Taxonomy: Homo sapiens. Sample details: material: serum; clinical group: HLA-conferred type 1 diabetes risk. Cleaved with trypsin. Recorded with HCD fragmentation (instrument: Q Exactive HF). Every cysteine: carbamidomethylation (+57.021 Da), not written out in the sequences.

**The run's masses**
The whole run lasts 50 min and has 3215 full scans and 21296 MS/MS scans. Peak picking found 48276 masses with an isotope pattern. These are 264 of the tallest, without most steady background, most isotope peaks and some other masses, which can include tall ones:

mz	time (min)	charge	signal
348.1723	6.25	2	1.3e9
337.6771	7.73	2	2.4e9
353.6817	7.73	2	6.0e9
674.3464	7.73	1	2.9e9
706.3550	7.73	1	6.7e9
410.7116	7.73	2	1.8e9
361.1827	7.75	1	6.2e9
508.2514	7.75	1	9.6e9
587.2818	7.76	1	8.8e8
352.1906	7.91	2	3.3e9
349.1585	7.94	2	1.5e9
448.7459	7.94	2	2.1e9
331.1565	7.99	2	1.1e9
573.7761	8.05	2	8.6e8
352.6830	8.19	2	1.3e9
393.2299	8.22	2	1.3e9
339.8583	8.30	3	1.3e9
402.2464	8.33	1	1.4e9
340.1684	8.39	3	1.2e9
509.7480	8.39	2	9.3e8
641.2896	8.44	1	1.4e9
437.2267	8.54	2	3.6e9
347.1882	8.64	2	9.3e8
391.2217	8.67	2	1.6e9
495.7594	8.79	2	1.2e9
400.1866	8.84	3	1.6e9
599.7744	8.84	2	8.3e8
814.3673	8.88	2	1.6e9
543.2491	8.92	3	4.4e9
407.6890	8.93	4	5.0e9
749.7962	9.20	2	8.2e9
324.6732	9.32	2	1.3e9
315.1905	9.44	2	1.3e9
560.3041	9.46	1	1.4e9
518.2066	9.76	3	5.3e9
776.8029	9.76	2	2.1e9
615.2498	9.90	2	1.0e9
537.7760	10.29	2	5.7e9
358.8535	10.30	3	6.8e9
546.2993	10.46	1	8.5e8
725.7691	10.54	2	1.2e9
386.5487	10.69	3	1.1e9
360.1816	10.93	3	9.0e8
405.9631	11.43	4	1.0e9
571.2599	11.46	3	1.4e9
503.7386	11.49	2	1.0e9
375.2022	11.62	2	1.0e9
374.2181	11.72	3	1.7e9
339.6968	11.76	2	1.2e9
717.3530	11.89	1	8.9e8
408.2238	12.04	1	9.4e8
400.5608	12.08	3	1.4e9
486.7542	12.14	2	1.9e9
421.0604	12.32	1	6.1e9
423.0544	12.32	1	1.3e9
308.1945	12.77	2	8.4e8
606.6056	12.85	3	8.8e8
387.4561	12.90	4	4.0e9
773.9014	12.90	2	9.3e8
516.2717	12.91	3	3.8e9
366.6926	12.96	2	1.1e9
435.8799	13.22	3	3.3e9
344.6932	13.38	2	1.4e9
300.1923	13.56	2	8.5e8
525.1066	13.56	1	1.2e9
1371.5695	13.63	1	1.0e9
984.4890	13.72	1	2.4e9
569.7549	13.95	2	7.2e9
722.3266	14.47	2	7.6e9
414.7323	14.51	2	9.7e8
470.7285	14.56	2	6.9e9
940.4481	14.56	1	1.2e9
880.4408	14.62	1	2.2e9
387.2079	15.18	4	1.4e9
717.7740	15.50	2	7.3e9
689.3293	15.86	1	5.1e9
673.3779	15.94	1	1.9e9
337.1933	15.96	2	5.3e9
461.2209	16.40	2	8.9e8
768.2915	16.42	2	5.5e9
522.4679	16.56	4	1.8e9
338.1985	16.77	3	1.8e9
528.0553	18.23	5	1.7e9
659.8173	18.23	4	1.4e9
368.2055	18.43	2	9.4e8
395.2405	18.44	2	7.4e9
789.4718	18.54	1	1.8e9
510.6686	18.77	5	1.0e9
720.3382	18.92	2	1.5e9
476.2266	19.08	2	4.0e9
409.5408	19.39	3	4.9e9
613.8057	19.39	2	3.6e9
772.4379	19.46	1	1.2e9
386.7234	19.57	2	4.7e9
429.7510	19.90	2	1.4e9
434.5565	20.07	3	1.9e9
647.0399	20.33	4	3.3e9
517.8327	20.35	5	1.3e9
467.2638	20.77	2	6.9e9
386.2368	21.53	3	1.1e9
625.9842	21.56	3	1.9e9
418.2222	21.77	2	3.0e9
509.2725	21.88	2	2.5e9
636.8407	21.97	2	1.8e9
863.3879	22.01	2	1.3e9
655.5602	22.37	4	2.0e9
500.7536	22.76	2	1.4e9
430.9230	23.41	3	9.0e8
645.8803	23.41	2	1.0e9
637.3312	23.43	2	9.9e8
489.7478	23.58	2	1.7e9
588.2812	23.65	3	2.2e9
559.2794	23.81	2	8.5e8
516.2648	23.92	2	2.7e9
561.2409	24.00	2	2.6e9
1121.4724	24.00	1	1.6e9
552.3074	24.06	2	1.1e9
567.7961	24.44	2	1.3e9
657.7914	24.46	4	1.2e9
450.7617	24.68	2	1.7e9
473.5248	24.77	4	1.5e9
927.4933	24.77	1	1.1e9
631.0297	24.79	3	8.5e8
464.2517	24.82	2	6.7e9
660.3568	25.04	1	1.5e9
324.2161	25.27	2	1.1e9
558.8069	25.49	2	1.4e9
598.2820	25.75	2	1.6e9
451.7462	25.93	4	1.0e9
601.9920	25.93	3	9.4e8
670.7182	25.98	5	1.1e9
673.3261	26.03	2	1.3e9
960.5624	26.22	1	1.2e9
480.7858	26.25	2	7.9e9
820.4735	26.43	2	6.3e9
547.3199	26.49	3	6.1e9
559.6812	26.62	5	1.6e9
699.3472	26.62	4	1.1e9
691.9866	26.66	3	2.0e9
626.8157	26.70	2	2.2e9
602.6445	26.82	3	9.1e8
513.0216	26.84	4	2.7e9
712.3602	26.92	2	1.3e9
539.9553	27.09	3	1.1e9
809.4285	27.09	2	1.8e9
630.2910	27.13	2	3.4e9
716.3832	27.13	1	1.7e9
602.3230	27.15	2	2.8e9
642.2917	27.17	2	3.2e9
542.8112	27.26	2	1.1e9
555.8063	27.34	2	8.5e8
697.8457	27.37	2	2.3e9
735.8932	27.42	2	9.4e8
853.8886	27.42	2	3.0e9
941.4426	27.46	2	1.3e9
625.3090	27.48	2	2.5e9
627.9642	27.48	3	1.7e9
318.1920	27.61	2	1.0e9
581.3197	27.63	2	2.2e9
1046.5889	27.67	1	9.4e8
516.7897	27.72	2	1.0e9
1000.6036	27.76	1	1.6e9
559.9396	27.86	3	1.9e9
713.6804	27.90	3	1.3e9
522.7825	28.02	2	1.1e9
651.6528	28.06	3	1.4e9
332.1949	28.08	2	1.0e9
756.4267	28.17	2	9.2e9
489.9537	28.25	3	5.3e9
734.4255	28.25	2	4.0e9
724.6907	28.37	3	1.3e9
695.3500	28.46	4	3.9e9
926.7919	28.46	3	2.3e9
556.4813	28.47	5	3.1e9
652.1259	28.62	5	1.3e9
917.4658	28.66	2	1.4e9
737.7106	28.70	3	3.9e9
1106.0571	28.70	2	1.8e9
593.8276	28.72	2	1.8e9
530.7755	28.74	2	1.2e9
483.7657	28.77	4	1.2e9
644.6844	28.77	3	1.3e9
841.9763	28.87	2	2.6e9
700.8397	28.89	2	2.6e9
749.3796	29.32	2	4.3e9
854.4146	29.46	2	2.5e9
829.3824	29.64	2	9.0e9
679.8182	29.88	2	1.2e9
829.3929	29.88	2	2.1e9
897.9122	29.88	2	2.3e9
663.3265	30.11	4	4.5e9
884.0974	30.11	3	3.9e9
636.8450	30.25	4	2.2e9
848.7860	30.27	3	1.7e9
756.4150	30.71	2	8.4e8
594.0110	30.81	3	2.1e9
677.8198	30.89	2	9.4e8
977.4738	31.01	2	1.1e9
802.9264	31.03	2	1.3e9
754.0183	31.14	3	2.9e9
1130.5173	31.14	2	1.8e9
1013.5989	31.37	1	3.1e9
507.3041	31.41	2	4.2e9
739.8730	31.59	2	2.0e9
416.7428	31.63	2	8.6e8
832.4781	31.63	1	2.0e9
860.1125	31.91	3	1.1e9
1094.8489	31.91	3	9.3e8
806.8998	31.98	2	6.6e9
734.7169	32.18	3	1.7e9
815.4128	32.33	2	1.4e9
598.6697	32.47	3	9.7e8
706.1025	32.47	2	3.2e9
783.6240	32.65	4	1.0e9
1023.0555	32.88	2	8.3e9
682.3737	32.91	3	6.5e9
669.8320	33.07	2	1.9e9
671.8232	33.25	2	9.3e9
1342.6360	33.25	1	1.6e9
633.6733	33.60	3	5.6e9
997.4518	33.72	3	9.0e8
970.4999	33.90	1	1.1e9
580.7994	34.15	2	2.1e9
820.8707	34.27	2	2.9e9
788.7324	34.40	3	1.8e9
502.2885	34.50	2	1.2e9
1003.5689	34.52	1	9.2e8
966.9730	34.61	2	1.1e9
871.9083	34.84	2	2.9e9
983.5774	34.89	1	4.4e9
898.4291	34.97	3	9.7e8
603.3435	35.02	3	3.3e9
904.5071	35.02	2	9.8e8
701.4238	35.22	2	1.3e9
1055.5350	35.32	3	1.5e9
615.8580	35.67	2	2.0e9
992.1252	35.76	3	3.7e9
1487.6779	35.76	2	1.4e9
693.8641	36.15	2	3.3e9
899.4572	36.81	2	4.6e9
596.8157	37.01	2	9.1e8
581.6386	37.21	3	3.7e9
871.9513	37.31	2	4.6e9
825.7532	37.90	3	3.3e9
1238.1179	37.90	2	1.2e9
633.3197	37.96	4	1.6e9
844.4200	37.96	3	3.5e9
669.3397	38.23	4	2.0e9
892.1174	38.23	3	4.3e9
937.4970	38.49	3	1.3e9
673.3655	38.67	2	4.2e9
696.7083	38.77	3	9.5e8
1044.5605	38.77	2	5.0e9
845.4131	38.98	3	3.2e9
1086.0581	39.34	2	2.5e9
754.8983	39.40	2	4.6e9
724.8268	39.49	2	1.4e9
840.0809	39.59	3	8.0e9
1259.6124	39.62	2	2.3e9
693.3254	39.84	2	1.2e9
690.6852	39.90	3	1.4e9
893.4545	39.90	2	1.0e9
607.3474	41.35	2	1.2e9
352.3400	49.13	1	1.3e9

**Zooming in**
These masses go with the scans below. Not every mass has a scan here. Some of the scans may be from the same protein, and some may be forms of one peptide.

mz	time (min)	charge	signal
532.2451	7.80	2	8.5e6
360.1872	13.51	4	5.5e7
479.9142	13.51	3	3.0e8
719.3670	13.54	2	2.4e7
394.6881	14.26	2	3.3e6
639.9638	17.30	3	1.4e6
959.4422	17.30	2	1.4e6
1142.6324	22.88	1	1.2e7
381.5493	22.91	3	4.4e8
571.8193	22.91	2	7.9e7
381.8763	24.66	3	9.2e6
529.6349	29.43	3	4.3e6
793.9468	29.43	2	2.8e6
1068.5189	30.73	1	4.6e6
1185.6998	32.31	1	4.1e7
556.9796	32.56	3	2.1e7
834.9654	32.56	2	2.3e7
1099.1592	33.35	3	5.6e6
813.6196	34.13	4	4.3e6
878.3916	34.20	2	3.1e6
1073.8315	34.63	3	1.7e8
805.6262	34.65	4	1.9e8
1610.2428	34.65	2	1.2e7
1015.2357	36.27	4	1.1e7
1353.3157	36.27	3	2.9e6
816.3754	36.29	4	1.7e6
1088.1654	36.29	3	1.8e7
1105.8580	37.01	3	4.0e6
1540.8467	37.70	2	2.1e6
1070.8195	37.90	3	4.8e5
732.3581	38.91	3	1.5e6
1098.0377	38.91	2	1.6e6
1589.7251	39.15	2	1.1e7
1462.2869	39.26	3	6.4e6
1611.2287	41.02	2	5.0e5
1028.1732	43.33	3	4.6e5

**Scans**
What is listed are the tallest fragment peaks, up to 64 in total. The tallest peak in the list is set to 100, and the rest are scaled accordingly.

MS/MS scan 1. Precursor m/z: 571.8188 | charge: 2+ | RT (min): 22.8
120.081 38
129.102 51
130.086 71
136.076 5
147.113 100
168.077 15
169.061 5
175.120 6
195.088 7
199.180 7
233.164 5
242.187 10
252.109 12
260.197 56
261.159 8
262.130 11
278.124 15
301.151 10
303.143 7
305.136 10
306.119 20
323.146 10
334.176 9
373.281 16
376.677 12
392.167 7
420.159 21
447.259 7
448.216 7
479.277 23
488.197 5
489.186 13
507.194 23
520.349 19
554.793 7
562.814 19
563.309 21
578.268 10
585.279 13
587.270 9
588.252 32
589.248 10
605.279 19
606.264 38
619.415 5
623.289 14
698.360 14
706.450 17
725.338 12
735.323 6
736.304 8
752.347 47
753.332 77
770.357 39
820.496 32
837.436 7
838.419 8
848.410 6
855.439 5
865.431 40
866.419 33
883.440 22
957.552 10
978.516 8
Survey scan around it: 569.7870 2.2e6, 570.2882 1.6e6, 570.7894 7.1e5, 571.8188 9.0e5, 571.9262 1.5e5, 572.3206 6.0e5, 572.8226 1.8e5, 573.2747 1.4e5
Matches:
- QGHNSVFLIK - 0.99
Source protein: Hemopexin (HPX, P02790)
Fragment matches: 147.11 is y1, 260.20 is y2, 373.28 is y3, 520.35 is y4, 619.42 is y5, 706.45 is y6, 820.50 is y7, 957.55 is y8, 479.28 is y8 2+, 323.15 is b3, 623.29 is b6, 770.36 is b7, 883.44 is b8, 129.10 is y1-H2O, 130.09 is y1-NH3, 242.19 is y2-H2O, 168.08 is b2-H2O, 169.06 is b2-NH3, 305.14 is b3-H2O, 306.12 is b3-NH3, 420.16 is b4-NH3, 507.19 is b5-NH3, 605.28 is b6-H2O, 606.26 is b6-NH3, 303.14 is b6-H2O 2+, 752.35 is b7-H2O, 753.33 is b7-NH3, 376.68 is b7-H2O 2+, 865.43 is b8-H2O, 866.42 is b8-NH3, 978.52 is b9-H2O, 562.81 is precursor-H2O 2+, 563.31 is precursor-NH3 2+, 195.09 is internal-GH, 233.16 is internal-FL-CO, 252.11 is internal-HN, 261.16 is internal-FL, 301.15 is internal-NSV, 334.18 is internal-SVF, 447.26 is internal-SVFL, 448.22 is internal-NSVF, 120.08 is imm F

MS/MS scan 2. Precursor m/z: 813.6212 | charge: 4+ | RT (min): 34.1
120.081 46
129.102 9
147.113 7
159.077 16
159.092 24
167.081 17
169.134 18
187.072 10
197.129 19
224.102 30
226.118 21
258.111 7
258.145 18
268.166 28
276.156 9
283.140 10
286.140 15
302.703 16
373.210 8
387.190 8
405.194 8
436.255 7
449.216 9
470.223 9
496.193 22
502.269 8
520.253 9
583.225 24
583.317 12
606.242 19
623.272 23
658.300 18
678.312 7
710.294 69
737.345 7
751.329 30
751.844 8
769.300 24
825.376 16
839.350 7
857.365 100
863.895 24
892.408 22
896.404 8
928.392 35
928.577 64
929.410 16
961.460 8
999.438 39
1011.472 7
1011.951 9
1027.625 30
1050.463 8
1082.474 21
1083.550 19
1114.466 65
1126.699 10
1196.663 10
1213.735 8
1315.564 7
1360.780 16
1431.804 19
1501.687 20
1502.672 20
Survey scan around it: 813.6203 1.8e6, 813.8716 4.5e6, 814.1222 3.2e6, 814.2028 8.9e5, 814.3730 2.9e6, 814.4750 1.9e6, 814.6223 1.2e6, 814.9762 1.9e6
Matches:
- DGWHSWPIAHQWPQGPSAVDAAFSW(+31.99)EEK - 0.90
Source protein: Hemopexin (HPX, P02790)
Fragment matches: 147.11 is y1, 276.16 is y2, 405.19 is y3, 623.27 is y4, 710.29 is y5, 857.37 is y6, 928.39 is y7, 999.44 is y8, 1114.47 is y9, 496.19 is b4, 583.23 is b5, 769.30 is b6, 1050.46 is b9, 658.30 is b11 2+, 1501.69 is b12, 751.33 is b12 2+, 863.90 is b14 2+, 892.41 is b15 2+, 129.10 is y1-H2O, 258.15 is y2-H2O, 387.19 is y3-H2O, 606.24 is y4-NH3, 839.35 is y6-H2O, 1011.47 is b18-NH3 2+, 159.08 is internal-SA, 187.07 is internal-DA, 226.12 is internal-PQ, 283.14 is internal-PQG, 286.14 is internal-AVD, 470.22 is internal-PSAVD, 120.08 is imm F, 159.09 is imm W

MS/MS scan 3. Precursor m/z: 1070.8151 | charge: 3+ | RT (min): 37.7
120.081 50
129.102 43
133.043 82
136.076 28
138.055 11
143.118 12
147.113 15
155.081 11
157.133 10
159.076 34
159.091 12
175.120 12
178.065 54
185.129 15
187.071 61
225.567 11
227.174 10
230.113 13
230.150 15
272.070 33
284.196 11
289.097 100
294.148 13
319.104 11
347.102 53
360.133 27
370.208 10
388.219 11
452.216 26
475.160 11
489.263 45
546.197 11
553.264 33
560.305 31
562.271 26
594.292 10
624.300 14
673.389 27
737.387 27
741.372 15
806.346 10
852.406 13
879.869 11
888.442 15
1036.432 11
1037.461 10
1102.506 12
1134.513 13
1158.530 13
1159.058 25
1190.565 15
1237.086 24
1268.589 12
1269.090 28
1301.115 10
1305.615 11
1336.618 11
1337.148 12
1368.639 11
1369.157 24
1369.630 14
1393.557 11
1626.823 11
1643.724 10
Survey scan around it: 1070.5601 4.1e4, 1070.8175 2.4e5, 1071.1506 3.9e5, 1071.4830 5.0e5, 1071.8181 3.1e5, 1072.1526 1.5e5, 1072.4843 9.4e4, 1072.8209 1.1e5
Matches:
- GECQAEGVLFFQGDREWFW(+15.99)DLATGTM(+15.99)K - 0.60
- GECQAEGVLFFQGDREW(+15.99)FWDLATGTM(+15.99)K - 0.10
The doubt is over which residue is modified.
Source protein: Hemopexin (HPX, P02790), if the peptide is right
Fragment matches for the leading candidate: 147.11 is y1, 294.15 is y2, 452.22 is y4, 553.26 is y5, 624.30 is y6, 737.39 is y7, 852.41 is y8, 1190.57 is y19 2+, 1268.59 is y21 2+, 1368.64 is y23 2+, 187.07 is b2, 347.10 is b3, 475.16 is b4, 546.20 is b5, 129.10 is y1-H2O, 230.15 is y2-CH4SO, 388.22 is y4-CH4SO, 489.26 is y5-CH4SO, 560.31 is y6-CH4SO, 673.39 is y7-CH4SO, 1037.46 is y9-NH3, 1369.63 is y11-H2O, 159.08 is a2, 319.10 is a3, 230.11 is internal-ATG, 360.13 is internal-CQA, 120.08 is imm F, 133.04 is imm C(cam), 159.09 is imm W, 1269.09 is y21 2+ iso1

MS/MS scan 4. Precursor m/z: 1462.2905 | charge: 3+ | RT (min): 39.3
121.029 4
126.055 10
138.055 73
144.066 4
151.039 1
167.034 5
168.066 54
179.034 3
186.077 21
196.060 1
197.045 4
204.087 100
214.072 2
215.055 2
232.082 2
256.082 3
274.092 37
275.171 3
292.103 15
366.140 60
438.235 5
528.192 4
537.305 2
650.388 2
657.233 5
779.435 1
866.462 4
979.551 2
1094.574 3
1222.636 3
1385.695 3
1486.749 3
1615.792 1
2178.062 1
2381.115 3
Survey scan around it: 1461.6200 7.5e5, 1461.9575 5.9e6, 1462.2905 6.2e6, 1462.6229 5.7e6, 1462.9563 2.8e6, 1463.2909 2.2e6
Matches:
- SLTFN(+2204.77)ETYQDISELVYGAK selected as M+2 - 0.90
Source protein: Antithrombin-III (SERPINC1, P01008)
Fragment matches: 275.17 is y3, 438.24 is y4, 537.31 is y5, 650.39 is y6, 779.44 is y7, 866.46 is y8, 979.55 is y9, 1094.57 is y10, 1222.64 is y11, 1385.70 is y12, 1486.75 is y13, 1615.79 is y14, 138.06 is HexNAc fragment oxonium, 144.07 is HexNAc fragment oxonium, 168.07 is HexNAc-2H2O oxonium, 186.08 is HexNAc-H2O oxonium, 204.09 is HexNAc oxonium, 274.09 is NeuAc-H2O oxonium, 292.10 is NeuAc oxonium, 366.14 is HexHexNAc oxonium, 528.19 is Hex2HexNAc oxonium, 657.23 is HexHexNAcNeuAc oxonium, 2178.06 is Y0, 2381.12 is Y1

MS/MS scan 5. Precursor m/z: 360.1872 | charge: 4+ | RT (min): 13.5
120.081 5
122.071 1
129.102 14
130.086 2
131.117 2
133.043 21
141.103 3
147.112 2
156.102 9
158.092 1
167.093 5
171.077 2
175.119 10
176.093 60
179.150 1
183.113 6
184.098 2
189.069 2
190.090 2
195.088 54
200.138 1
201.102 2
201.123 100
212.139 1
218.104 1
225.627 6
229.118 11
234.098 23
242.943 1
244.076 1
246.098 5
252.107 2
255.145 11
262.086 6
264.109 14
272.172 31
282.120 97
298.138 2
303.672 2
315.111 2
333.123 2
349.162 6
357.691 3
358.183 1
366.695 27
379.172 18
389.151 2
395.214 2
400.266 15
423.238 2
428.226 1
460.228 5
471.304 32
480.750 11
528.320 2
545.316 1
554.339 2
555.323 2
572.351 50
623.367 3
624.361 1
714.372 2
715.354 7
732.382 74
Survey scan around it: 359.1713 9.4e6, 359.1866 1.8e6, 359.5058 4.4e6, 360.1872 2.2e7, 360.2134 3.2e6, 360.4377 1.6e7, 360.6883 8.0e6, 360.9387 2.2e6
Matches:
- HGSPVDICTAKPR - 0.99
Source protein: Antithrombin-III (SERPINC1, P01008)
Fragment matches: 175.12 is y1, 272.17 is y2, 400.27 is y3, 471.30 is y4, 572.35 is y5, 732.38 is y6, 366.70 is y6 2+, 423.24 is y7 2+, 480.75 is y8 2+, 195.09 is b2, 282.12 is b3, 379.17 is b4, 190.09 is b4 2+, 158.09 is y1-NH3, 255.15 is y2-NH3, 554.34 is y5-H2O, 555.32 is y5-NH3, 714.37 is y6-H2O, 715.35 is y6-NH3, 357.69 is y6-H2O 2+, 358.18 is y6-NH3 2+, 264.11 is b3-H2O, 460.23 is b5-H2O, 167.09 is a2, 200.14 is internal-AK, 201.12 is internal-DI-CO, 229.12 is internal-DI, 244.08 is internal-CT-H2O, 262.09 is internal-CT, 315.11 is internal-CTA-H2O, 333.12 is internal-CTA, 389.15 is internal-DIC, 133.04 is imm C(cam)

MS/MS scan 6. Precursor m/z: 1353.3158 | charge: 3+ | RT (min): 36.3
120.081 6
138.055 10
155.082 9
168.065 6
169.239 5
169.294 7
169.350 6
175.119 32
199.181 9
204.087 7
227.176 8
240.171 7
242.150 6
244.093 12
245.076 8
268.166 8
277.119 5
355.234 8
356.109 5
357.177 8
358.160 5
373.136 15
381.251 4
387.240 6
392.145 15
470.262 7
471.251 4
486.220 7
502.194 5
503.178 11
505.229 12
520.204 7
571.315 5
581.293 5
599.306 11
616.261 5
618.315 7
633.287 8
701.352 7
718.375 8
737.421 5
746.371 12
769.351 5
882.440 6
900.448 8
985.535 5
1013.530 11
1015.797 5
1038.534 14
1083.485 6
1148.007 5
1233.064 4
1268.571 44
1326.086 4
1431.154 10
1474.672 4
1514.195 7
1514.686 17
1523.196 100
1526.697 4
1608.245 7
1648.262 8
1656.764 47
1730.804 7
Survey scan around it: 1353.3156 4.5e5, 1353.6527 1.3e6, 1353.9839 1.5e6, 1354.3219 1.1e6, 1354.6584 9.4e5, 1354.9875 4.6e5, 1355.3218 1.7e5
Matches:
- LLQDEFPGIPSPLDAAVECHRGECQAEGVLFFQGDR - 0.99
Source protein: Hemopexin (HPX, P02790)
Fragment matches: 175.12 is y1, 769.35 is y6, 882.44 is y7, 1038.53 is y9, 1526.70 is y13, 1083.49 is y18 2+, 1148.01 is y19 2+, 1233.06 is y21 2+, 1268.57 is y22 2+, 1326.09 is y23 2+, 1431.15 is y25 2+, 1474.67 is y26 2+, 1523.20 is y27 2+, 1608.25 is y29 2+, 1656.76 is y30 2+, 227.18 is b2, 355.23 is b3, 470.26 is b4, 599.31 is b5, 746.37 is b6, 900.45 is b8, 1013.53 is b9, 1514.20 is y27-H2O 2+, 1514.69 is y27-NH3 2+, 1648.26 is y30-NH3 2+, 581.29 is b5-H2O, 199.18 is a2, 718.38 is a6, 985.54 is a9, 155.08 is internal-PG, 242.15 is internal-LQ, 244.09 is internal-QD, 245.08 is internal-DE, 268.17 is internal-PGI, 277.12 is internal-EF, 357.18 is internal-LQD, 373.14 is internal-QDE, 392.15 is internal-DEF, 486.22 is internal-LQDE, 520.20 is internal-QDEF, 120.08 is imm F

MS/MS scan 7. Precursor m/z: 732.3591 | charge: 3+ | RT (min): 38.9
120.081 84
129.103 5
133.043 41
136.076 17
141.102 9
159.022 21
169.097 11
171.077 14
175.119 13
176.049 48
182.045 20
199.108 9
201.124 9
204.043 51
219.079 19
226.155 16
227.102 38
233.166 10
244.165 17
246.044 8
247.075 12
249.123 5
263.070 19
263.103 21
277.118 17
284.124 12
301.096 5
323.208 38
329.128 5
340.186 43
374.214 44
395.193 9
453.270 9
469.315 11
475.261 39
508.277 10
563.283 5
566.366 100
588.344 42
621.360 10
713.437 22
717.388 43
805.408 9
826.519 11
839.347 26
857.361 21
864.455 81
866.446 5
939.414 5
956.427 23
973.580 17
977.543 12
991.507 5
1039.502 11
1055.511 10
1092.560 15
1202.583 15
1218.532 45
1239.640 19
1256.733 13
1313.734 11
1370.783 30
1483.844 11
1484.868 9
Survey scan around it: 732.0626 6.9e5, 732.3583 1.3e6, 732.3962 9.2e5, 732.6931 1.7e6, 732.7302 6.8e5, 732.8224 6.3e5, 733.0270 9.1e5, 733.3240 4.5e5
Matches:
- IPESGGDNSVFDIFELTGAAR - 0.99
Source protein: Thrombospondin-1 (THBS1, P07996)
Fragment matches: 175.12 is y1, 374.21 is y4, 475.26 is y5, 588.34 is y6, 717.39 is y7, 864.46 is y8, 977.54 is y9, 1092.56 is y10, 1239.64 is y11, 340.19 is b3, 857.36 is b9, 956.43 is b10, 1218.53 is b12, 839.35 is b9-H2O, 939.41 is b10-NH3, 120.08 is imm F

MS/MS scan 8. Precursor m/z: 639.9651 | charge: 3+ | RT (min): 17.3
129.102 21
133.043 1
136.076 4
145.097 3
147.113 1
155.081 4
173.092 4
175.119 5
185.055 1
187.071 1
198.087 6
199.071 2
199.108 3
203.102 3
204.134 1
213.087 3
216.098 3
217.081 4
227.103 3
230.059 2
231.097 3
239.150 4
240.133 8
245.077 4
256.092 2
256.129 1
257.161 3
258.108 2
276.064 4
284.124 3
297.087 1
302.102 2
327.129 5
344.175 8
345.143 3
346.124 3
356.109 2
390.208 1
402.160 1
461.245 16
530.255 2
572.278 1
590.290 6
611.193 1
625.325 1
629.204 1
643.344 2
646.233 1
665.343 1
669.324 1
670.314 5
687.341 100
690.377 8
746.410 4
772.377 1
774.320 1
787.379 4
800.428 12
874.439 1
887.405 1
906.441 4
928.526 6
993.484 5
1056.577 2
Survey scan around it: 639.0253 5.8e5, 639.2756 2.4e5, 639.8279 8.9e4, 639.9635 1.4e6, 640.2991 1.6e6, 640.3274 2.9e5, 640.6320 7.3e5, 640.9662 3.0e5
Matches:
- (+43.01)-ATEDEGSEQKIPEATNR - 0.85
Source protein: Antithrombin-III (SERPINC1, P01008)
Fragment matches: 175.12 is y1, 390.21 is y3, 461.25 is y4, 590.29 is y5, 687.34 is y6, 344.18 is y6 2+, 800.43 is y7, 928.53 is y8, 1056.58 is y9, 665.34 is y12 2+, 787.38 is y14 2+, 216.10 is b2, 345.14 is b3, 646.23 is b6, 572.28 is y5-H2O, 669.32 is y6-H2O, 670.31 is y6-NH3, 198.09 is b2-H2O, 327.13 is b3-H2O, 145.10 is internal-AT-CO, 155.08 is internal-AT-H2O, 173.09 is internal-AT, 187.07 is internal-EG, 199.07 is internal-SE-H2O, 199.11 is internal-PE-CO, 203.10 is internal-TE-CO, 213.09 is internal-TE-H2O, 217.08 is internal-SE, 227.10 is internal-PE, 231.10 is internal-TE, 245.08 is internal-ED, 257.16 is internal-QK, 258.11 is internal-EQ, 346.12 is internal-TED, 402.16 is internal-GSEQ

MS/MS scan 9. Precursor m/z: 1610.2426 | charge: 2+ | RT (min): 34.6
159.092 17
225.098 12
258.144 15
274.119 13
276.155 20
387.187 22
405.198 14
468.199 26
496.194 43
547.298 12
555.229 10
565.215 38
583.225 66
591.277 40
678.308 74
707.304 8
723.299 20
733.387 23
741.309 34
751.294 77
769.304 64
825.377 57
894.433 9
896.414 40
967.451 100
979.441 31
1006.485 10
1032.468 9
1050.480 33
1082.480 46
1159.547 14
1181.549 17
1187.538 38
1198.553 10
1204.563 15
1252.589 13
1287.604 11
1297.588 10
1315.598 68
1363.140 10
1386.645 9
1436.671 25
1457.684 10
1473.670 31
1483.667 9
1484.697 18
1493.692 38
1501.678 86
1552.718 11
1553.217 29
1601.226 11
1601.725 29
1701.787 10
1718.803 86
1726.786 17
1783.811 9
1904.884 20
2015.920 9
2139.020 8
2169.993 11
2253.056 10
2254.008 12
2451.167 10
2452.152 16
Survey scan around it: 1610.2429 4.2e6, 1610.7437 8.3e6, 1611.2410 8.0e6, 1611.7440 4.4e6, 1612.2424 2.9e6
Relative to scan 2, this peptide measures about 31.99 Da lighter. Recurring here: that scan's b4, b5, b6, b9, b12, y2 and y3. Moved by the same mass: scan 2's y4 to 591.28, y5 to 678.31, y6 to 825.38, y7 to 896.41, y8 to 967.45.
Matches:
- DGWHSWPIAHQWPQGPSAVDAAFSWEEK - 0.99
Source protein: Hemopexin (HPX, P02790)
Fragment matches: 276.16 is y2, 405.20 is y3, 591.28 is y4, 678.31 is y5, 825.38 is y6, 896.41 is y7, 967.45 is y8, 1082.48 is y9, 1181.55 is y10, 1252.59 is y11, 1436.67 is y13, 1493.69 is y14, 1718.80 is y16, 1904.88 is y17, 2169.99 is y19, 2451.17 is y22, 1552.72 is y27 2+, 496.19 is b4, 583.23 is b5, 769.30 is b6, 979.44 is b8, 1050.48 is b9, 1187.54 is b10, 1315.60 is b11, 1501.68 is b12, 1726.79 is b14, 1783.81 is b15, 258.14 is y2-H2O, 387.19 is y3-H2O, 1701.79 is y16-NH3, 2015.92 is y18-NH3, 565.22 is b5-H2O, 751.29 is b6-H2O, 1032.47 is b9-H2O, 1297.59 is b11-H2O, 1483.67 is b12-H2O, 468.20 is a4, 555.23 is a5, 741.31 is a6, 1159.55 is a10, 1287.60 is a11, 1601.23 is precursor-H2O 2+, 1601.73 is precursor-NH3 2+, 225.10 is internal-HS, 274.12 is internal-SW, 547.30 is internal-PIAHQ, 159.09 is imm W, 1553.22 is y27 2+ iso1, 2452.15 is y22 iso1

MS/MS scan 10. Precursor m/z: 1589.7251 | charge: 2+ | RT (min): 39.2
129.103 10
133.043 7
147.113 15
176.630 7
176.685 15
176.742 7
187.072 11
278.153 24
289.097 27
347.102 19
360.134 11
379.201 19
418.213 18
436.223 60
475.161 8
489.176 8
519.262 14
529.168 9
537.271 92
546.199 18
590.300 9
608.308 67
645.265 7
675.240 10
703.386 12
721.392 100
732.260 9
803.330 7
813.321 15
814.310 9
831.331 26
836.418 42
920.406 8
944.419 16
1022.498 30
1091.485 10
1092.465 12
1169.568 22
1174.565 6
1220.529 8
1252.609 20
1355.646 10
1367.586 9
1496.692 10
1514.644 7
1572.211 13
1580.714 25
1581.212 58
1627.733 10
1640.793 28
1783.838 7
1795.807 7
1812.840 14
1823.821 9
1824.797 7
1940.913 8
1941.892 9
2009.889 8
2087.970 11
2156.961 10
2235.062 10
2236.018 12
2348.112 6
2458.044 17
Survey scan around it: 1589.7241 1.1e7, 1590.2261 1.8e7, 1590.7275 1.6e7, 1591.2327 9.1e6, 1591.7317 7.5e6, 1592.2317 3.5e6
Matches:
- GECQAEGVLFFQGDREWFWDLATGTMK - 0.99
Source protein: Hemopexin (HPX, P02790)
Fragment matches: 147.11 is y1, 278.15 is y2, 379.20 is y3, 436.22 is y4, 537.27 is y5, 608.31 is y6, 721.39 is y7, 836.42 is y8, 1022.50 is y9, 1169.57 is y10, 1355.65 is y11, 1640.79 is y13, 1812.84 is y15, 1940.91 is y16, 2087.97 is y17, 2348.11 is y19, 1174.57 is y19 2+, 1252.61 is y21 2+, 1496.69 is y25 2+, 187.07 is b2, 347.10 is b3, 475.16 is b4, 546.20 is b5, 675.24 is b6, 732.26 is b7, 831.33 is b8, 944.42 is b9, 1091.49 is b10, 1823.82 is b16, 2009.89 is b17, 2156.96 is b18, 2458.04 is b20, 129.10 is y1-H2O, 418.21 is y4-H2O, 519.26 is y5-H2O, 590.30 is y6-H2O, 703.39 is y7-H2O, 1795.81 is y15-NH3, 529.17 is b5-NH3, 813.32 is b8-H2O, 814.31 is b8-NH3, 1580.71 is precursor-H2O 2+, 1581.21 is precursor-NH3 2+, 289.10 is internal-CQ, 360.13 is internal-CQA, 489.18 is internal-ECQA, 133.04 is imm C(cam)

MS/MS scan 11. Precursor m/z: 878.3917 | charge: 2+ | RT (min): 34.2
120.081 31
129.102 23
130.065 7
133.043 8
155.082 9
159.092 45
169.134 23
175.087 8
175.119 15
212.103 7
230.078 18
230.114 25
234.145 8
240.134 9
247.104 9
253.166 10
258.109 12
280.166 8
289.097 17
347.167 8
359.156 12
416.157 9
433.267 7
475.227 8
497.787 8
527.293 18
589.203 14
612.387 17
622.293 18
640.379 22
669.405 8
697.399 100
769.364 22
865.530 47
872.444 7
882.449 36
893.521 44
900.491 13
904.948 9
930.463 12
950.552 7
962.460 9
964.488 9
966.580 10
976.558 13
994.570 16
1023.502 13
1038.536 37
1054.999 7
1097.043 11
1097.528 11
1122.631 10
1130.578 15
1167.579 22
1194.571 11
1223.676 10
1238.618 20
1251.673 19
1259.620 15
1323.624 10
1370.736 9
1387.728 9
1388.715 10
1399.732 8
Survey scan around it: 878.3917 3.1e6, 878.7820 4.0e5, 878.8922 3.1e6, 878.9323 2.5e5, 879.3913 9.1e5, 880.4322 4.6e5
Relative to scan 6, the neutral mass is about 2302.16 Da lighter. Shared peaks include scan 6's y1, y6, y7 and y9.
Matches:
- (+43.01)-GECQAEGVLFFQGDR - 0.85
Source protein: Hemopexin (HPX, P02790)
Fragment matches: 175.12 is y1, 347.17 is y3, 475.23 is y4, 622.29 is y5, 769.36 is y6, 882.45 is y7, 1038.54 is y9, 1167.58 is y10, 1238.62 is y11, 230.08 is b2, 589.20 is b5, 964.49 is y8-NH3, 258.11 is internal-AEG, 120.08 is imm F, 133.04 is imm C(cam)

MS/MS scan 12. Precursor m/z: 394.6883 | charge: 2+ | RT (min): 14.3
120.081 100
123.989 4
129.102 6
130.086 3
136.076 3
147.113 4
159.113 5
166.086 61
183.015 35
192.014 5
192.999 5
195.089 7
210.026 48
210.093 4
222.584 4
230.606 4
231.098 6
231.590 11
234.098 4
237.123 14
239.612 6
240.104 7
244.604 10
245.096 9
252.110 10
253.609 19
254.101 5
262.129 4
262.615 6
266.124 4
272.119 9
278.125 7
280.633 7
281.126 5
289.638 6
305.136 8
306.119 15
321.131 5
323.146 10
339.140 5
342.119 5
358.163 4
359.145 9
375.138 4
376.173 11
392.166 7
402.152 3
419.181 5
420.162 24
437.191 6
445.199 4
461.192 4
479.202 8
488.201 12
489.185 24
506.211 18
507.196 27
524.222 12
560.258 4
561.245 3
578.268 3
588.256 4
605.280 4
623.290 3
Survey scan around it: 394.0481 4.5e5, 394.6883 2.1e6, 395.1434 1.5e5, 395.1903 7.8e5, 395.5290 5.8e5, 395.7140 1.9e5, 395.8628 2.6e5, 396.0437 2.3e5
Against scan 1, the neutral mass is about 354.26 Da lighter. The peaks in common include that scan's b3 and b6. Moved by the same mass: scan 1's y4 to 166.09 (y1 here).
Matches:
- QGHNSVF - 0.90
Source protein: Hemopexin (HPX, P02790)
Fragment matches: 166.09 is y1, 323.15 is b3, 437.19 is b4, 524.22 is b5, 262.62 is b5 2+, 623.29 is b6, 305.14 is b3-H2O, 306.12 is b3-NH3, 419.18 is b4-H2O, 420.16 is b4-NH3, 210.09 is b4-H2O 2+, 506.21 is b5-H2O, 507.20 is b5-NH3, 253.61 is b5-H2O 2+, 254.10 is b5-NH3 2+, 605.28 is b6-H2O, 195.09 is internal-GH, 252.11 is internal-HN, 321.13 is internal-HNS-H2O, 339.14 is internal-HNS, 120.08 is imm F

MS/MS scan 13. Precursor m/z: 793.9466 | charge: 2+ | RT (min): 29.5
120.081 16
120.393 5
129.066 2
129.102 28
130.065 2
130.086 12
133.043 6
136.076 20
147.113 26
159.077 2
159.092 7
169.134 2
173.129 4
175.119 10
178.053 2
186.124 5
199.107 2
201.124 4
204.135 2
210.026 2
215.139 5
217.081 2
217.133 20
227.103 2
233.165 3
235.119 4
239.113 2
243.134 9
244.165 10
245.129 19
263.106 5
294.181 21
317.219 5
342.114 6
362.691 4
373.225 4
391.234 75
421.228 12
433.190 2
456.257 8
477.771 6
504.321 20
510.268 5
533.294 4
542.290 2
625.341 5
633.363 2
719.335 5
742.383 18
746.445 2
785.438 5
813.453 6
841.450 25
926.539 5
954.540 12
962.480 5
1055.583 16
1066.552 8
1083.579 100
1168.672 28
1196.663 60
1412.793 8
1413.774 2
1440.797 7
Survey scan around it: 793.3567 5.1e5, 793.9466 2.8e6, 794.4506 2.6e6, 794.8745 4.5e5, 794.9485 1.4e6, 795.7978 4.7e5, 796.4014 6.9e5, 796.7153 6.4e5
Matches:
- RVAEGTQVLELPFK - 0.99
Source protein: Antithrombin-III (SERPINC1, P01008)
Fragment matches: 147.11 is y1, 294.18 is y2, 391.23 is y3, 504.32 is y4, 633.36 is y5, 746.45 is y6, 456.26 is b4, 742.38 is b7, 841.45 is b8, 421.23 is b8 2+, 954.54 is b9, 477.77 is b9 2+, 1083.58 is b10, 542.29 is b10 2+, 1196.66 is b11, 1440.80 is b13, 129.10 is y1-H2O, 130.09 is y1-NH3, 373.23 is y3-H2O, 1412.79 is y13-H2O, 1413.77 is y13-NH3, 362.69 is b7-H2O 2+, 1066.55 is b10-NH3, 533.29 is b10-H2O 2+, 813.45 is a8, 926.54 is a9, 1055.58 is a10, 1168.67 is a11, 785.44 is precursor-NH3 2+, 159.08 is internal-GT, 215.14 is internal-LE-CO, 217.13 is internal-PF-CO, 243.13 is internal-LE, 245.13 is internal-PF, 120.08 is imm F

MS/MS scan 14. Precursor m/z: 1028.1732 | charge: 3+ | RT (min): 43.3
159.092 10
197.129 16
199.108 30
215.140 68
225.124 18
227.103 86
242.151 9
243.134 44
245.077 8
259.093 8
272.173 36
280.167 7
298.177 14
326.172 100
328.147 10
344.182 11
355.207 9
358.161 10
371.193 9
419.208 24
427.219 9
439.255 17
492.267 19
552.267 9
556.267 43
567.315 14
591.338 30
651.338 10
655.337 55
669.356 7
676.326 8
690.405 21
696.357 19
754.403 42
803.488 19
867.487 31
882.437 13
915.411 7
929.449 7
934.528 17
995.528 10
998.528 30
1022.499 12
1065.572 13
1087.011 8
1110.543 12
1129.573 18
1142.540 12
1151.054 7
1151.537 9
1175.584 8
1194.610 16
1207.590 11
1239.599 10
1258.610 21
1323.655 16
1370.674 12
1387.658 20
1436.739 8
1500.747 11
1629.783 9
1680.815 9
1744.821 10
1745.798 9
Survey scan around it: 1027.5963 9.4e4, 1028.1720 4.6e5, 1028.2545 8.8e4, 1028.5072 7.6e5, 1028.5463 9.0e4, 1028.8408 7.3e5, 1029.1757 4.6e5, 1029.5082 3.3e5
Matches:
- ELTPEVLQEWLDELEEMMLVVHM(+15.99)PR - 0.99
Source protein: Antithrombin-III (SERPINC1, P01008)
Fragment matches: 272.17 is y2, 419.21 is y3, 556.27 is y4, 655.34 is y5, 754.40 is y6, 867.49 is y7, 998.53 is y8, 1129.57 is y9, 1258.61 is y10, 1387.66 is y11, 1500.75 is y12, 1629.78 is y13, 1744.82 is y14, 929.45 is y15 2+, 1022.50 is y16 2+, 1087.01 is y17 2+, 1151.05 is y18 2+, 1207.59 is y19 2+, 243.13 is b2, 344.18 is b3, 669.36 is b6, 355.21 is y3-CH4SO, 492.27 is y4-CH4SO, 591.34 is y5-CH4SO, 690.41 is y6-CH4SO, 803.49 is y7-CH4SO, 934.53 is y8-CH4SO, 1065.57 is y9-CH4SO, 1194.61 is y10-CH4SO, 1436.74 is y12-CH4SO, 1680.82 is y14-CH4SO, 1142.54 is y18-NH3 2+, 1175.58 is y19-CH4SO 2+, 225.12 is b2-H2O, 326.17 is b3-H2O, 552.27 is b5-H2O, 651.34 is b6-H2O, 1323.66 is b22-H2O 2+, 215.14 is a2, 199.11 is internal-TP, 227.10 is internal-PE, 242.15 is internal-LQ, 245.08 is internal-DE, 259.09 is internal-EE, 358.16 is internal-LDE, 371.19 is internal-LQE, 427.22 is internal-TPEV, 439.26 is internal-PEVL, 567.32 is internal-PEVLQ, 696.36 is internal-PEVLQE, 159.09 is imm W

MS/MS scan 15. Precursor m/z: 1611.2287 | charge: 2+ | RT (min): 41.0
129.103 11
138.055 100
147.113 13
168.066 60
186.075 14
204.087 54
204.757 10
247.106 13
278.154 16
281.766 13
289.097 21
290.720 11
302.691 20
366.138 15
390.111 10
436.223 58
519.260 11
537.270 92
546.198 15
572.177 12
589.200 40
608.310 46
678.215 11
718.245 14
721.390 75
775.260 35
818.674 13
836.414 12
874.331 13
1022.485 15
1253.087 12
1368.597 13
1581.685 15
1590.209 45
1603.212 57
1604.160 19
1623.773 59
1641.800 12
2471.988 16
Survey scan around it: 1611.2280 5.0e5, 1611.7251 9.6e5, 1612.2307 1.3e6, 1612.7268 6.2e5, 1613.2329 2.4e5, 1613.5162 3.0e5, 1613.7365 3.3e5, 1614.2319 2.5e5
Against scan 10, this peptide measures about 43.01 Da heavier. The peaks in common include that scan's y1, y2, y4, y5, y6, y7, y8 and y9. Shifted by that mass: scan 10's b3 to 390.11, b5 to 589.20, b6 to 718.25, b7 to 775.26, b8 to 874.33.
Matches:
- (+43.01)-GECQAEGVLFFQGDREWFWDLATGTMK - 0.85
Source protein: Hemopexin (HPX, P02790)
Fragment matches: 147.11 is y1, 278.15 is y2, 436.22 is y4, 537.27 is y5, 608.31 is y6, 721.39 is y7, 836.41 is y8, 1022.49 is y9, 390.11 is b3, 589.20 is b5, 718.25 is b6, 775.26 is b7, 874.33 is b8, 1581.69 is b14, 129.10 is y1-H2O, 519.26 is y5-H2O, 1623.77 is y13-NH3, 572.18 is b5-NH3, 289.10 is internal-CQ

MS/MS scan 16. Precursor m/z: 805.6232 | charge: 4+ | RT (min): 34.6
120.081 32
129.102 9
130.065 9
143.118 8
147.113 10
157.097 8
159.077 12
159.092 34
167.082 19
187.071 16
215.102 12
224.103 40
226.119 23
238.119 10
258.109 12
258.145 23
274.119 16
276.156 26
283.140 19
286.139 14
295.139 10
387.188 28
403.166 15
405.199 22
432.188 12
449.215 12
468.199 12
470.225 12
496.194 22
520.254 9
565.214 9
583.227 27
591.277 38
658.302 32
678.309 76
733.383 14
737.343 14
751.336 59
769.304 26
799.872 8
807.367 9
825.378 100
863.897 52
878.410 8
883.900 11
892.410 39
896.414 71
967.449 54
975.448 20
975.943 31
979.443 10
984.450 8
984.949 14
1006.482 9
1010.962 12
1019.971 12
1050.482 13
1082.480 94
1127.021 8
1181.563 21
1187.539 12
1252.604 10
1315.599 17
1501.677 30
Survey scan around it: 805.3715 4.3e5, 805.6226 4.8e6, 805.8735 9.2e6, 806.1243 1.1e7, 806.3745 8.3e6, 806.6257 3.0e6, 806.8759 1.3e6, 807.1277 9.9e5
The same neutral mass as scan 9, at another charge and at about the same time. Shared peaks include that scan's y2, y3, y4, y5, y6, y7, y8 and y9.
Matches:
- DGWHSWPIAHQWPQGPSAVDAAFSWEEK - 0.99
Source protein: Hemopexin (HPX, P02790)
Fragment matches: 147.11 is y1, 276.16 is y2, 405.20 is y3, 591.28 is y4, 678.31 is y5, 825.38 is y6, 896.41 is y7, 967.45 is y8, 1082.48 is y9, 496.19 is b4, 583.23 is b5, 769.30 is b6, 979.44 is b8, 1050.48 is b9, 1187.54 is b10, 1315.60 is b11, 658.30 is b11 2+, 1501.68 is b12, 751.34 is b12 2+, 799.87 is b13 2+, 863.90 is b14 2+, 892.41 is b15 2+, 984.45 is b17 2+, 1019.97 is b18 2+, 1127.02 is b20 2+, 129.10 is y1-H2O, 258.15 is y2-H2O, 387.19 is y3-H2O, 807.37 is y6-H2O, 878.41 is y7-H2O, 565.21 is b5-H2O, 883.90 is b15-NH3 2+, 975.45 is b17-H2O 2+, 975.94 is b17-NH3 2+, 1010.96 is b18-H2O 2+, 468.20 is a4, 159.08 is internal-SA, 187.07 is internal-DA, 215.10 is internal-VD, 226.12 is internal-PQ, 258.11 is internal-DAA, 274.12 is internal-SW, 283.14 is internal-PQG, 286.14 is internal-AVD, 470.23 is internal-PSAVD, 733.38 is internal-PIAHQW, 120.08 is imm F, 159.09 is imm W, 984.95 is b17 2+ iso1

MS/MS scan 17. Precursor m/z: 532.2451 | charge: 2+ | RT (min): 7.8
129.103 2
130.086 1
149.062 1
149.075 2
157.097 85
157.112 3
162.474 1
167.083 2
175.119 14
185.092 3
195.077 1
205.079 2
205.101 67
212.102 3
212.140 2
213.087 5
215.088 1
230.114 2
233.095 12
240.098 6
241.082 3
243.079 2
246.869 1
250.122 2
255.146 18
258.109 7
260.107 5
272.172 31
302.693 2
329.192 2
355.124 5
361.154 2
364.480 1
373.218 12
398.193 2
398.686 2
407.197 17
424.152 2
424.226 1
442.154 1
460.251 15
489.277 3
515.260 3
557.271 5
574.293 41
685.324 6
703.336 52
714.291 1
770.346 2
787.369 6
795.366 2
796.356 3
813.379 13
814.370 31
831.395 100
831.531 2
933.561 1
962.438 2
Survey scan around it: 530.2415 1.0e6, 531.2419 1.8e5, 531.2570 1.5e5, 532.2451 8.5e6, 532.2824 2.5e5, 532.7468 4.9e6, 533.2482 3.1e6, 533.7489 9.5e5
Matches:
- TMQENSTPR - 0.99
Source protein: Complement C1s subcomponent (C1S, P09871)
Fragment matches: 175.12 is y1, 272.17 is y2, 373.22 is y3, 460.25 is y4, 574.29 is y5, 703.34 is y6, 831.40 is y7, 962.44 is y8, 233.10 is b2, 361.15 is b3, 255.15 is y2-NH3, 557.27 is y5-NH3, 685.32 is y6-H2O, 813.38 is y7-H2O, 814.37 is y7-NH3, 407.20 is y7-H2O 2+, 205.10 is a2, 230.11 is internal-QE-CO, 240.10 is internal-QE-H2O, 258.11 is internal-QE, 260.11 is internal-MQ

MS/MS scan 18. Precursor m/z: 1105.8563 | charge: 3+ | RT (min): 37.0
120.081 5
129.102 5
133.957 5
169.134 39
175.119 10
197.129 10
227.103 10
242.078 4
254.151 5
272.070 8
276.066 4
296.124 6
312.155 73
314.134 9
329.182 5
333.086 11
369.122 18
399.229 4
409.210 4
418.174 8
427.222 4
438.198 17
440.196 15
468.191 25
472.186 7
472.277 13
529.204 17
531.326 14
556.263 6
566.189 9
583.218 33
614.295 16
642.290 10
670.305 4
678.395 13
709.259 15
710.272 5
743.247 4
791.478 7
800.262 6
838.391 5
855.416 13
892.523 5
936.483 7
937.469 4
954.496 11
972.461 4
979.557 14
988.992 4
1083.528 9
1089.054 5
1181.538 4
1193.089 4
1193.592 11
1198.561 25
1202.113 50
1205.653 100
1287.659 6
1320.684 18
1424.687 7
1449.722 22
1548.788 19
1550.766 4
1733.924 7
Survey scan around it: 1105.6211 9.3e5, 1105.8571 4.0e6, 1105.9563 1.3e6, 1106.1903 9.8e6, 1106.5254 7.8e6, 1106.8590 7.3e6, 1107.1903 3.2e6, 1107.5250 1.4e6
Matches:
- CQ(-17.03)PVDCGIPESIENGKVEDPESTLFGSVIR - 0.75
Source protein: Complement C1s subcomponent (C1S, P09871), if the peptide is right
Fragment matches: 175.12 is y1, 531.33 is y5, 678.40 is y6, 791.48 is y7, 892.52 is y8, 979.56 is y9, 1205.65 is y11, 1320.68 is y12, 1449.72 is y13, 1548.79 is y14, 988.99 is y18 2+, 1089.05 is y20 2+, 1202.11 is y22 2+, 1424.69 is y26 2+, 272.07 is b2, 369.12 is b3, 468.19 is b4, 583.22 is b5, 743.25 is b6, 800.26 is b7, 1193.09 is y22-H2O 2+, 1193.59 is y22-NH3 2+, 566.19 is b5-NH3, 440.20 is a4, 169.13 is internal-PV-CO, 197.13 is internal-PV, 227.10 is internal-PE, 276.07 is internal-DC, 296.12 is internal-PES-H2O, 312.16 is internal-PVD, 314.13 is internal-PES, 333.09 is internal-DCG, 427.22 is internal-IPES, 472.19 is internal-PVDC, 529.20 is internal-PVDCG, 556.26 is internal-PESIE, 642.29 is internal-PVDCGI, 670.31 is internal-PESIEN, 120.08 is imm F

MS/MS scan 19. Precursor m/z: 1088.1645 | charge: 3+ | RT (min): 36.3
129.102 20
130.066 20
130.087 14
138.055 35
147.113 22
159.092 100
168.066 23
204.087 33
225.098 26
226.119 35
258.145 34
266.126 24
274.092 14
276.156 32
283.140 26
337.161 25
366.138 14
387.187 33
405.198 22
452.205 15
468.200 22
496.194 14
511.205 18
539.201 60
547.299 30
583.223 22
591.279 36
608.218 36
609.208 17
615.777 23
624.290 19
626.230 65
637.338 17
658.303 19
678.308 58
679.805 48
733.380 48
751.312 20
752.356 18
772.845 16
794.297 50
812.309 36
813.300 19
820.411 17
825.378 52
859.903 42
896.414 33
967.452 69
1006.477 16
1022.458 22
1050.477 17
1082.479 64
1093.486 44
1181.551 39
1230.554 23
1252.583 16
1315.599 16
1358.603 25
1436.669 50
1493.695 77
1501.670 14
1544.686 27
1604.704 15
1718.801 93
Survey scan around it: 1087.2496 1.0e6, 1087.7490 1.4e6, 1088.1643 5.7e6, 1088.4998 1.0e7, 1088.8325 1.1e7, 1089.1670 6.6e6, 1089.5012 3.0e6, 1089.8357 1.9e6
Compared with scan 9, this peptide measures about 43.00 Da heavier. The peaks in common include scan 9's y7, y8, y9, y10, y11, y13, y14 and y16. Shifted by that mass: scan 9's b4 to 539.20, b5 to 626.23, b6 to 812.31, b8 to 1022.46, b9 to 1093.49.
Matches:
- (+43.01)-DGWHSWPIAHQWPQGPSAVDAAFSWEEK - 0.90
Source protein: Hemopexin (HPX, P02790)
Fragment matches: 147.11 is y1, 276.16 is y2, 405.20 is y3, 591.28 is y4, 678.31 is y5, 825.38 is y6, 896.41 is y7, 967.45 is y8, 1082.48 is y9, 1181.55 is y10, 1252.58 is y11, 1436.67 is y13, 1493.70 is y14, 1718.80 is y16, 859.90 is y16 2+, 539.20 is b4, 626.23 is b5, 812.31 is b6, 1022.46 is b8, 1093.49 is b9, 1230.55 is b10, 615.78 is b10 2+, 1358.60 is b11, 679.81 is b11 2+, 1544.69 is b12, 772.85 is b12 2+, 129.10 is y1-H2O, 130.09 is y1-NH3, 258.15 is y2-H2O, 130.07 is y2-NH3 2+, 387.19 is y3-H2O, 608.22 is b5-H2O, 794.30 is b6-H2O, 511.21 is a4, 225.10 is internal-HS, 226.12 is internal-PQ, 266.13 is internal-HQ, 283.14 is internal-PQG, 337.16 is internal-AHQ, 452.21 is internal-HQW, 468.20 is internal-GWHS, 547.30 is internal-PIAHQ, 733.38 is internal-PIAHQW, 159.09 is imm W

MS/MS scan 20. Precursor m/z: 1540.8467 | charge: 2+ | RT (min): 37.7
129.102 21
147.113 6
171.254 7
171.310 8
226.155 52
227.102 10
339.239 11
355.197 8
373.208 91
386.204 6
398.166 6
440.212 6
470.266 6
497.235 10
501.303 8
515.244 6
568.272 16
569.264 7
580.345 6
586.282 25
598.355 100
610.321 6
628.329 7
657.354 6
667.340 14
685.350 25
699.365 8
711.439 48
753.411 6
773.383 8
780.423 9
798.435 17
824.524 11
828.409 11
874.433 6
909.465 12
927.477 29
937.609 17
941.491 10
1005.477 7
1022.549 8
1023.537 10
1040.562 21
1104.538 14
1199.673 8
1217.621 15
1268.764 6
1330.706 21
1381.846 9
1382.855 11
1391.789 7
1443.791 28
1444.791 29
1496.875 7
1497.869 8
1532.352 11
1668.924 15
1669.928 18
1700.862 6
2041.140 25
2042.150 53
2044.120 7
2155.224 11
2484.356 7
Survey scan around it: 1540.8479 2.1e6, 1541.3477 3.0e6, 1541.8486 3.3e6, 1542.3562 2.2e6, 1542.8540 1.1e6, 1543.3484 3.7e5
Matches:
- VAEGTQVLELPFKGDDITMVLILPKPEK - 0.99
Source protein: Antithrombin-III (SERPINC1, P01008)
Fragment matches: 147.11 is y1, 373.21 is y3, 501.30 is y4, 598.36 is y5, 711.44 is y6, 824.52 is y7, 937.61 is y8, 1268.76 is y11, 1381.85 is y12, 1496.88 is y13, 1668.92 is y15, 2041.14 is y18, 586.28 is b6, 685.35 is b7, 798.44 is b8, 927.48 is b9, 1040.56 is b10, 129.10 is y1-H2O, 355.20 is y3-H2O, 580.35 is y5-H2O, 440.21 is b5-H2O, 568.27 is b6-H2O, 667.34 is b7-H2O, 780.42 is b8-H2O, 909.47 is b9-H2O, 1022.55 is b10-H2O, 1023.54 is b10-NH3, 657.35 is a7, 226.16 is internal-PK, 227.10 is internal-PE, 339.24 is internal-LPK, 386.20 is internal-GTQV, 1382.86 is y12 iso1, 1497.87 is y13 iso1, 1669.93 is y15 iso1, 2042.15 is y18 iso1

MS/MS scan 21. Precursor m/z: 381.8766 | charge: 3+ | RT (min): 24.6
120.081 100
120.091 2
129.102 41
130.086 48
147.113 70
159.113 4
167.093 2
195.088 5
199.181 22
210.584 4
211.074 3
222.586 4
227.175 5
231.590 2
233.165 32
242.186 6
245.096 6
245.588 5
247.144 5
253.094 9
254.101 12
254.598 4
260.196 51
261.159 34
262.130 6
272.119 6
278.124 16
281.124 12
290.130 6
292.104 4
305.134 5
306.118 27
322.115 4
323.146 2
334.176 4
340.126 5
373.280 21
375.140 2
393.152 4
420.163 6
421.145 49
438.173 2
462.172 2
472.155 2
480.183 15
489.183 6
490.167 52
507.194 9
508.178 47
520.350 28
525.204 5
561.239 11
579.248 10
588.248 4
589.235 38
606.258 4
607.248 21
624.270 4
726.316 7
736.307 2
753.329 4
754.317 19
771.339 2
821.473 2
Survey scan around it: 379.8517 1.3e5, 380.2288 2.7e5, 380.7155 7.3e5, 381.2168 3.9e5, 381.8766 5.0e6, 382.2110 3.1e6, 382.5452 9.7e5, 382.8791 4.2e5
Relative to scan 1, the neutral mass is about 0.98 Da heavier. Recurring here: scan 1's b3, y1, y2, y3 and y4. Moved by the same mass: scan 1's b6 to 624.27, b7 to 771.34, y7 to 821.47.
Matches:
- QGHN(+0.98)SVFLIK - 0.99
Source protein: Hemopexin (HPX, P02790)
Fragment matches: 147.11 is y1, 260.20 is y2, 373.28 is y3, 520.35 is y4, 821.47 is y7, 323.15 is b3, 438.17 is b4, 525.20 is b5, 624.27 is b6, 771.34 is b7, 129.10 is y1-H2O, 130.09 is y1-NH3, 242.19 is y2-H2O, 305.13 is b3-H2O, 306.12 is b3-NH3, 420.16 is b4-H2O, 421.15 is b4-NH3, 210.58 is b4-H2O 2+, 211.07 is b4-NH3 2+, 507.19 is b5-H2O, 508.18 is b5-NH3, 254.10 is b5-H2O 2+, 606.26 is b6-H2O, 607.25 is b6-NH3, 753.33 is b7-H2O, 754.32 is b7-NH3, 167.09 is internal-GH-CO, 195.09 is internal-GH, 199.18 is internal-LI-CO, 227.18 is internal-LI, 233.17 is internal-FL-CO, 247.14 is internal-VF, 253.09 is internal-HN(+0.98), 261.16 is internal-FL, 322.12 is internal-HN(+0.98)S-H2O, 334.18 is internal-SVF, 340.13 is internal-HN(+0.98)S, 120.08 is imm F

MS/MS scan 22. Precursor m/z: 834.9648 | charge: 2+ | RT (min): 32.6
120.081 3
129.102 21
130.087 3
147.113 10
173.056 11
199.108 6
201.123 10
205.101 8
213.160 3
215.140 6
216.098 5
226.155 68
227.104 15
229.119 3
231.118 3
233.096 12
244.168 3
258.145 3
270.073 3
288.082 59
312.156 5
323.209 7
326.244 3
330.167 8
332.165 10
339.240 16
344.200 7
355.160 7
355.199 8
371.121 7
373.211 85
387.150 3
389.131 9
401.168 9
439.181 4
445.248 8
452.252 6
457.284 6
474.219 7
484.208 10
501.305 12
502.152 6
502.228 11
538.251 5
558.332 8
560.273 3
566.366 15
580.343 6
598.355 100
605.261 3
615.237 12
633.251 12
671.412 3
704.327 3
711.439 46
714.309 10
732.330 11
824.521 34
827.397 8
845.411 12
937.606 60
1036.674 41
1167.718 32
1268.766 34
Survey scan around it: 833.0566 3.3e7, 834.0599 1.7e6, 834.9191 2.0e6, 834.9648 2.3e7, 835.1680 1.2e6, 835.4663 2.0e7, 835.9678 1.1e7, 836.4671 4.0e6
Relative to scan 20, this peptide measures about 1411.76 Da lighter. The peaks in common include that scan's y1, y3, y4, y5, y6, y7, y8 and y11.
Matches:
- GDDITMVLILPKPEK - 0.99
Source protein: Antithrombin-III (SERPINC1, P01008)
Fragment matches: 147.11 is y1, 373.21 is y3, 501.31 is y4, 598.36 is y5, 711.44 is y6, 824.52 is y7, 937.61 is y8, 1036.67 is y9, 1167.72 is y10, 1268.77 is y11, 173.06 is b2, 288.08 is b3, 401.17 is b4, 633.25 is b6, 732.33 is b7, 845.41 is b8, 129.10 is y1-H2O, 130.09 is y1-NH3, 258.15 is y2-H2O, 355.20 is y3-H2O, 580.34 is y5-H2O, 270.07 is b3-H2O, 484.21 is b5-H2O, 615.24 is b6-H2O, 714.31 is b7-H2O, 827.40 is b8-H2O, 605.26 is a6, 704.33 is a7, 199.11 is internal-PE-CO, 201.12 is internal-DI-CO, 205.10 is internal-TM-CO, 213.16 is internal-VL, 215.14 is internal-IT, 226.16 is internal-PK, 227.10 is internal-PE, 229.12 is internal-DI, 231.12 is internal-MV, 233.10 is internal-TM, 312.16 is internal-DIT-H2O, 323.21 is internal-PKP, 326.24 is internal-VLI, 330.17 is internal-DIT, 332.17 is internal-TMV, 339.24 is internal-LPK, 344.20 is internal-MVL, 445.25 is internal-ITMV, 452.25 is internal-PKPE, 457.28 is internal-MVLI

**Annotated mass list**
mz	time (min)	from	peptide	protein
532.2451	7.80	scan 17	TMQENSTPR	C1S
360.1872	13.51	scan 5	HGSPVDICTAKPR	SERPINC1
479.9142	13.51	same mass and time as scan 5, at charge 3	HGSPVDICTAKPR	SERPINC1
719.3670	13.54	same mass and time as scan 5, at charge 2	HGSPVDICTAKPR	SERPINC1
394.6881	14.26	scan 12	QGHNSVF	HPX
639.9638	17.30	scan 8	(+43.01)-ATEDEGSEQKIPEATNR	SERPINC1
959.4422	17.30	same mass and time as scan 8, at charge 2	(+43.01)-ATEDEGSEQKIPEATNR	SERPINC1
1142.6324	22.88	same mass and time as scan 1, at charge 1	QGHNSVFLIK	HPX
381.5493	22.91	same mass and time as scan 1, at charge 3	QGHNSVFLIK	HPX
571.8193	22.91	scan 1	QGHNSVFLIK	HPX
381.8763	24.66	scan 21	QGHN(+0.98)SVFLIK	HPX
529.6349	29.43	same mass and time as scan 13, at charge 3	RVAEGTQVLELPFK	SERPINC1
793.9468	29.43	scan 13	RVAEGTQVLELPFK	SERPINC1
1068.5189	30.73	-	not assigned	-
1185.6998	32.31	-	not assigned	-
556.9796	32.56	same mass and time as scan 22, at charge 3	GDDITMVLILPKPEK	SERPINC1
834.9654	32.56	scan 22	GDDITMVLILPKPEK	SERPINC1
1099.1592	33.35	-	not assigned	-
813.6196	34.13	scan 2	DGWHSWPIAHQWPQGPSAVDAAFSW(+31.99)EEK	HPX
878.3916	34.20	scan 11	(+43.01)-GECQAEGVLFFQGDR	HPX
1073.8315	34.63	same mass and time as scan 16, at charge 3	DGWHSWPIAHQWPQGPSAVDAAFSWEEK	HPX
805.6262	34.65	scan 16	DGWHSWPIAHQWPQGPSAVDAAFSWEEK	HPX
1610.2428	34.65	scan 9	DGWHSWPIAHQWPQGPSAVDAAFSWEEK	HPX
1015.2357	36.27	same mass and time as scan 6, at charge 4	LLQDEFPGIPSPLDAAVECHRGECQAEGVLFFQGDR	HPX
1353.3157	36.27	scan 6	LLQDEFPGIPSPLDAAVECHRGECQAEGVLFFQGDR	HPX
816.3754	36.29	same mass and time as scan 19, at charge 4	(+43.01)-DGWHSWPIAHQWPQGPSAVDAAFSWEEK	HPX
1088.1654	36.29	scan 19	(+43.01)-DGWHSWPIAHQWPQGPSAVDAAFSWEEK	HPX
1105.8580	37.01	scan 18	CQ(-17.03)PVDCGIPESIENGKVEDPESTLFGSVIR (uncertain)	C1S, if the peptide is right
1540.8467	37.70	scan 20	VAEGTQVLELPFKGDDITMVLILPKPEK	SERPINC1
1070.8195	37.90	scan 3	GECQAEGVLFFQGDREWFW(+15.99)DLATGTM(+15.99)K (uncertain)	HPX, if the peptide is right
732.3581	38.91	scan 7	IPESGGDNSVFDIFELTGAAR	THBS1
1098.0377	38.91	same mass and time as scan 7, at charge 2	IPESGGDNSVFDIFELTGAAR	THBS1
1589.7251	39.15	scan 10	GECQAEGVLFFQGDREWFWDLATGTMK	HPX
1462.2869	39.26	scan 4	SLTFN(+2204.77)ETYQDISELVYGAK selected as M+2	SERPINC1
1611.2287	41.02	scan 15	(+43.01)-GECQAEGVLFFQGDREWFWDLATGTMK	HPX
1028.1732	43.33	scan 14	ELTPEVLQEWLDELEEMMLVVHM(+15.99)PR	SERPINC1

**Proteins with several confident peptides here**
- Scans 1, 2, 6, 9, 10, 11, 12, 15, 16, 19 and 21: 6 peptides of Hemopexin (HPX, P02790). These scans cover residues 103-112, 131-178 and 290-317 of its 462 residues. Scan 3 may belong here too.
- Scans 4, 5, 8, 13, 14, 20 and 22: 7 peptides of Antithrombin-III (SERPINC1, P01008). These scans cover residues 33-45, 62-78, 183-201, 294-322 and 330-354 of its 464 residues.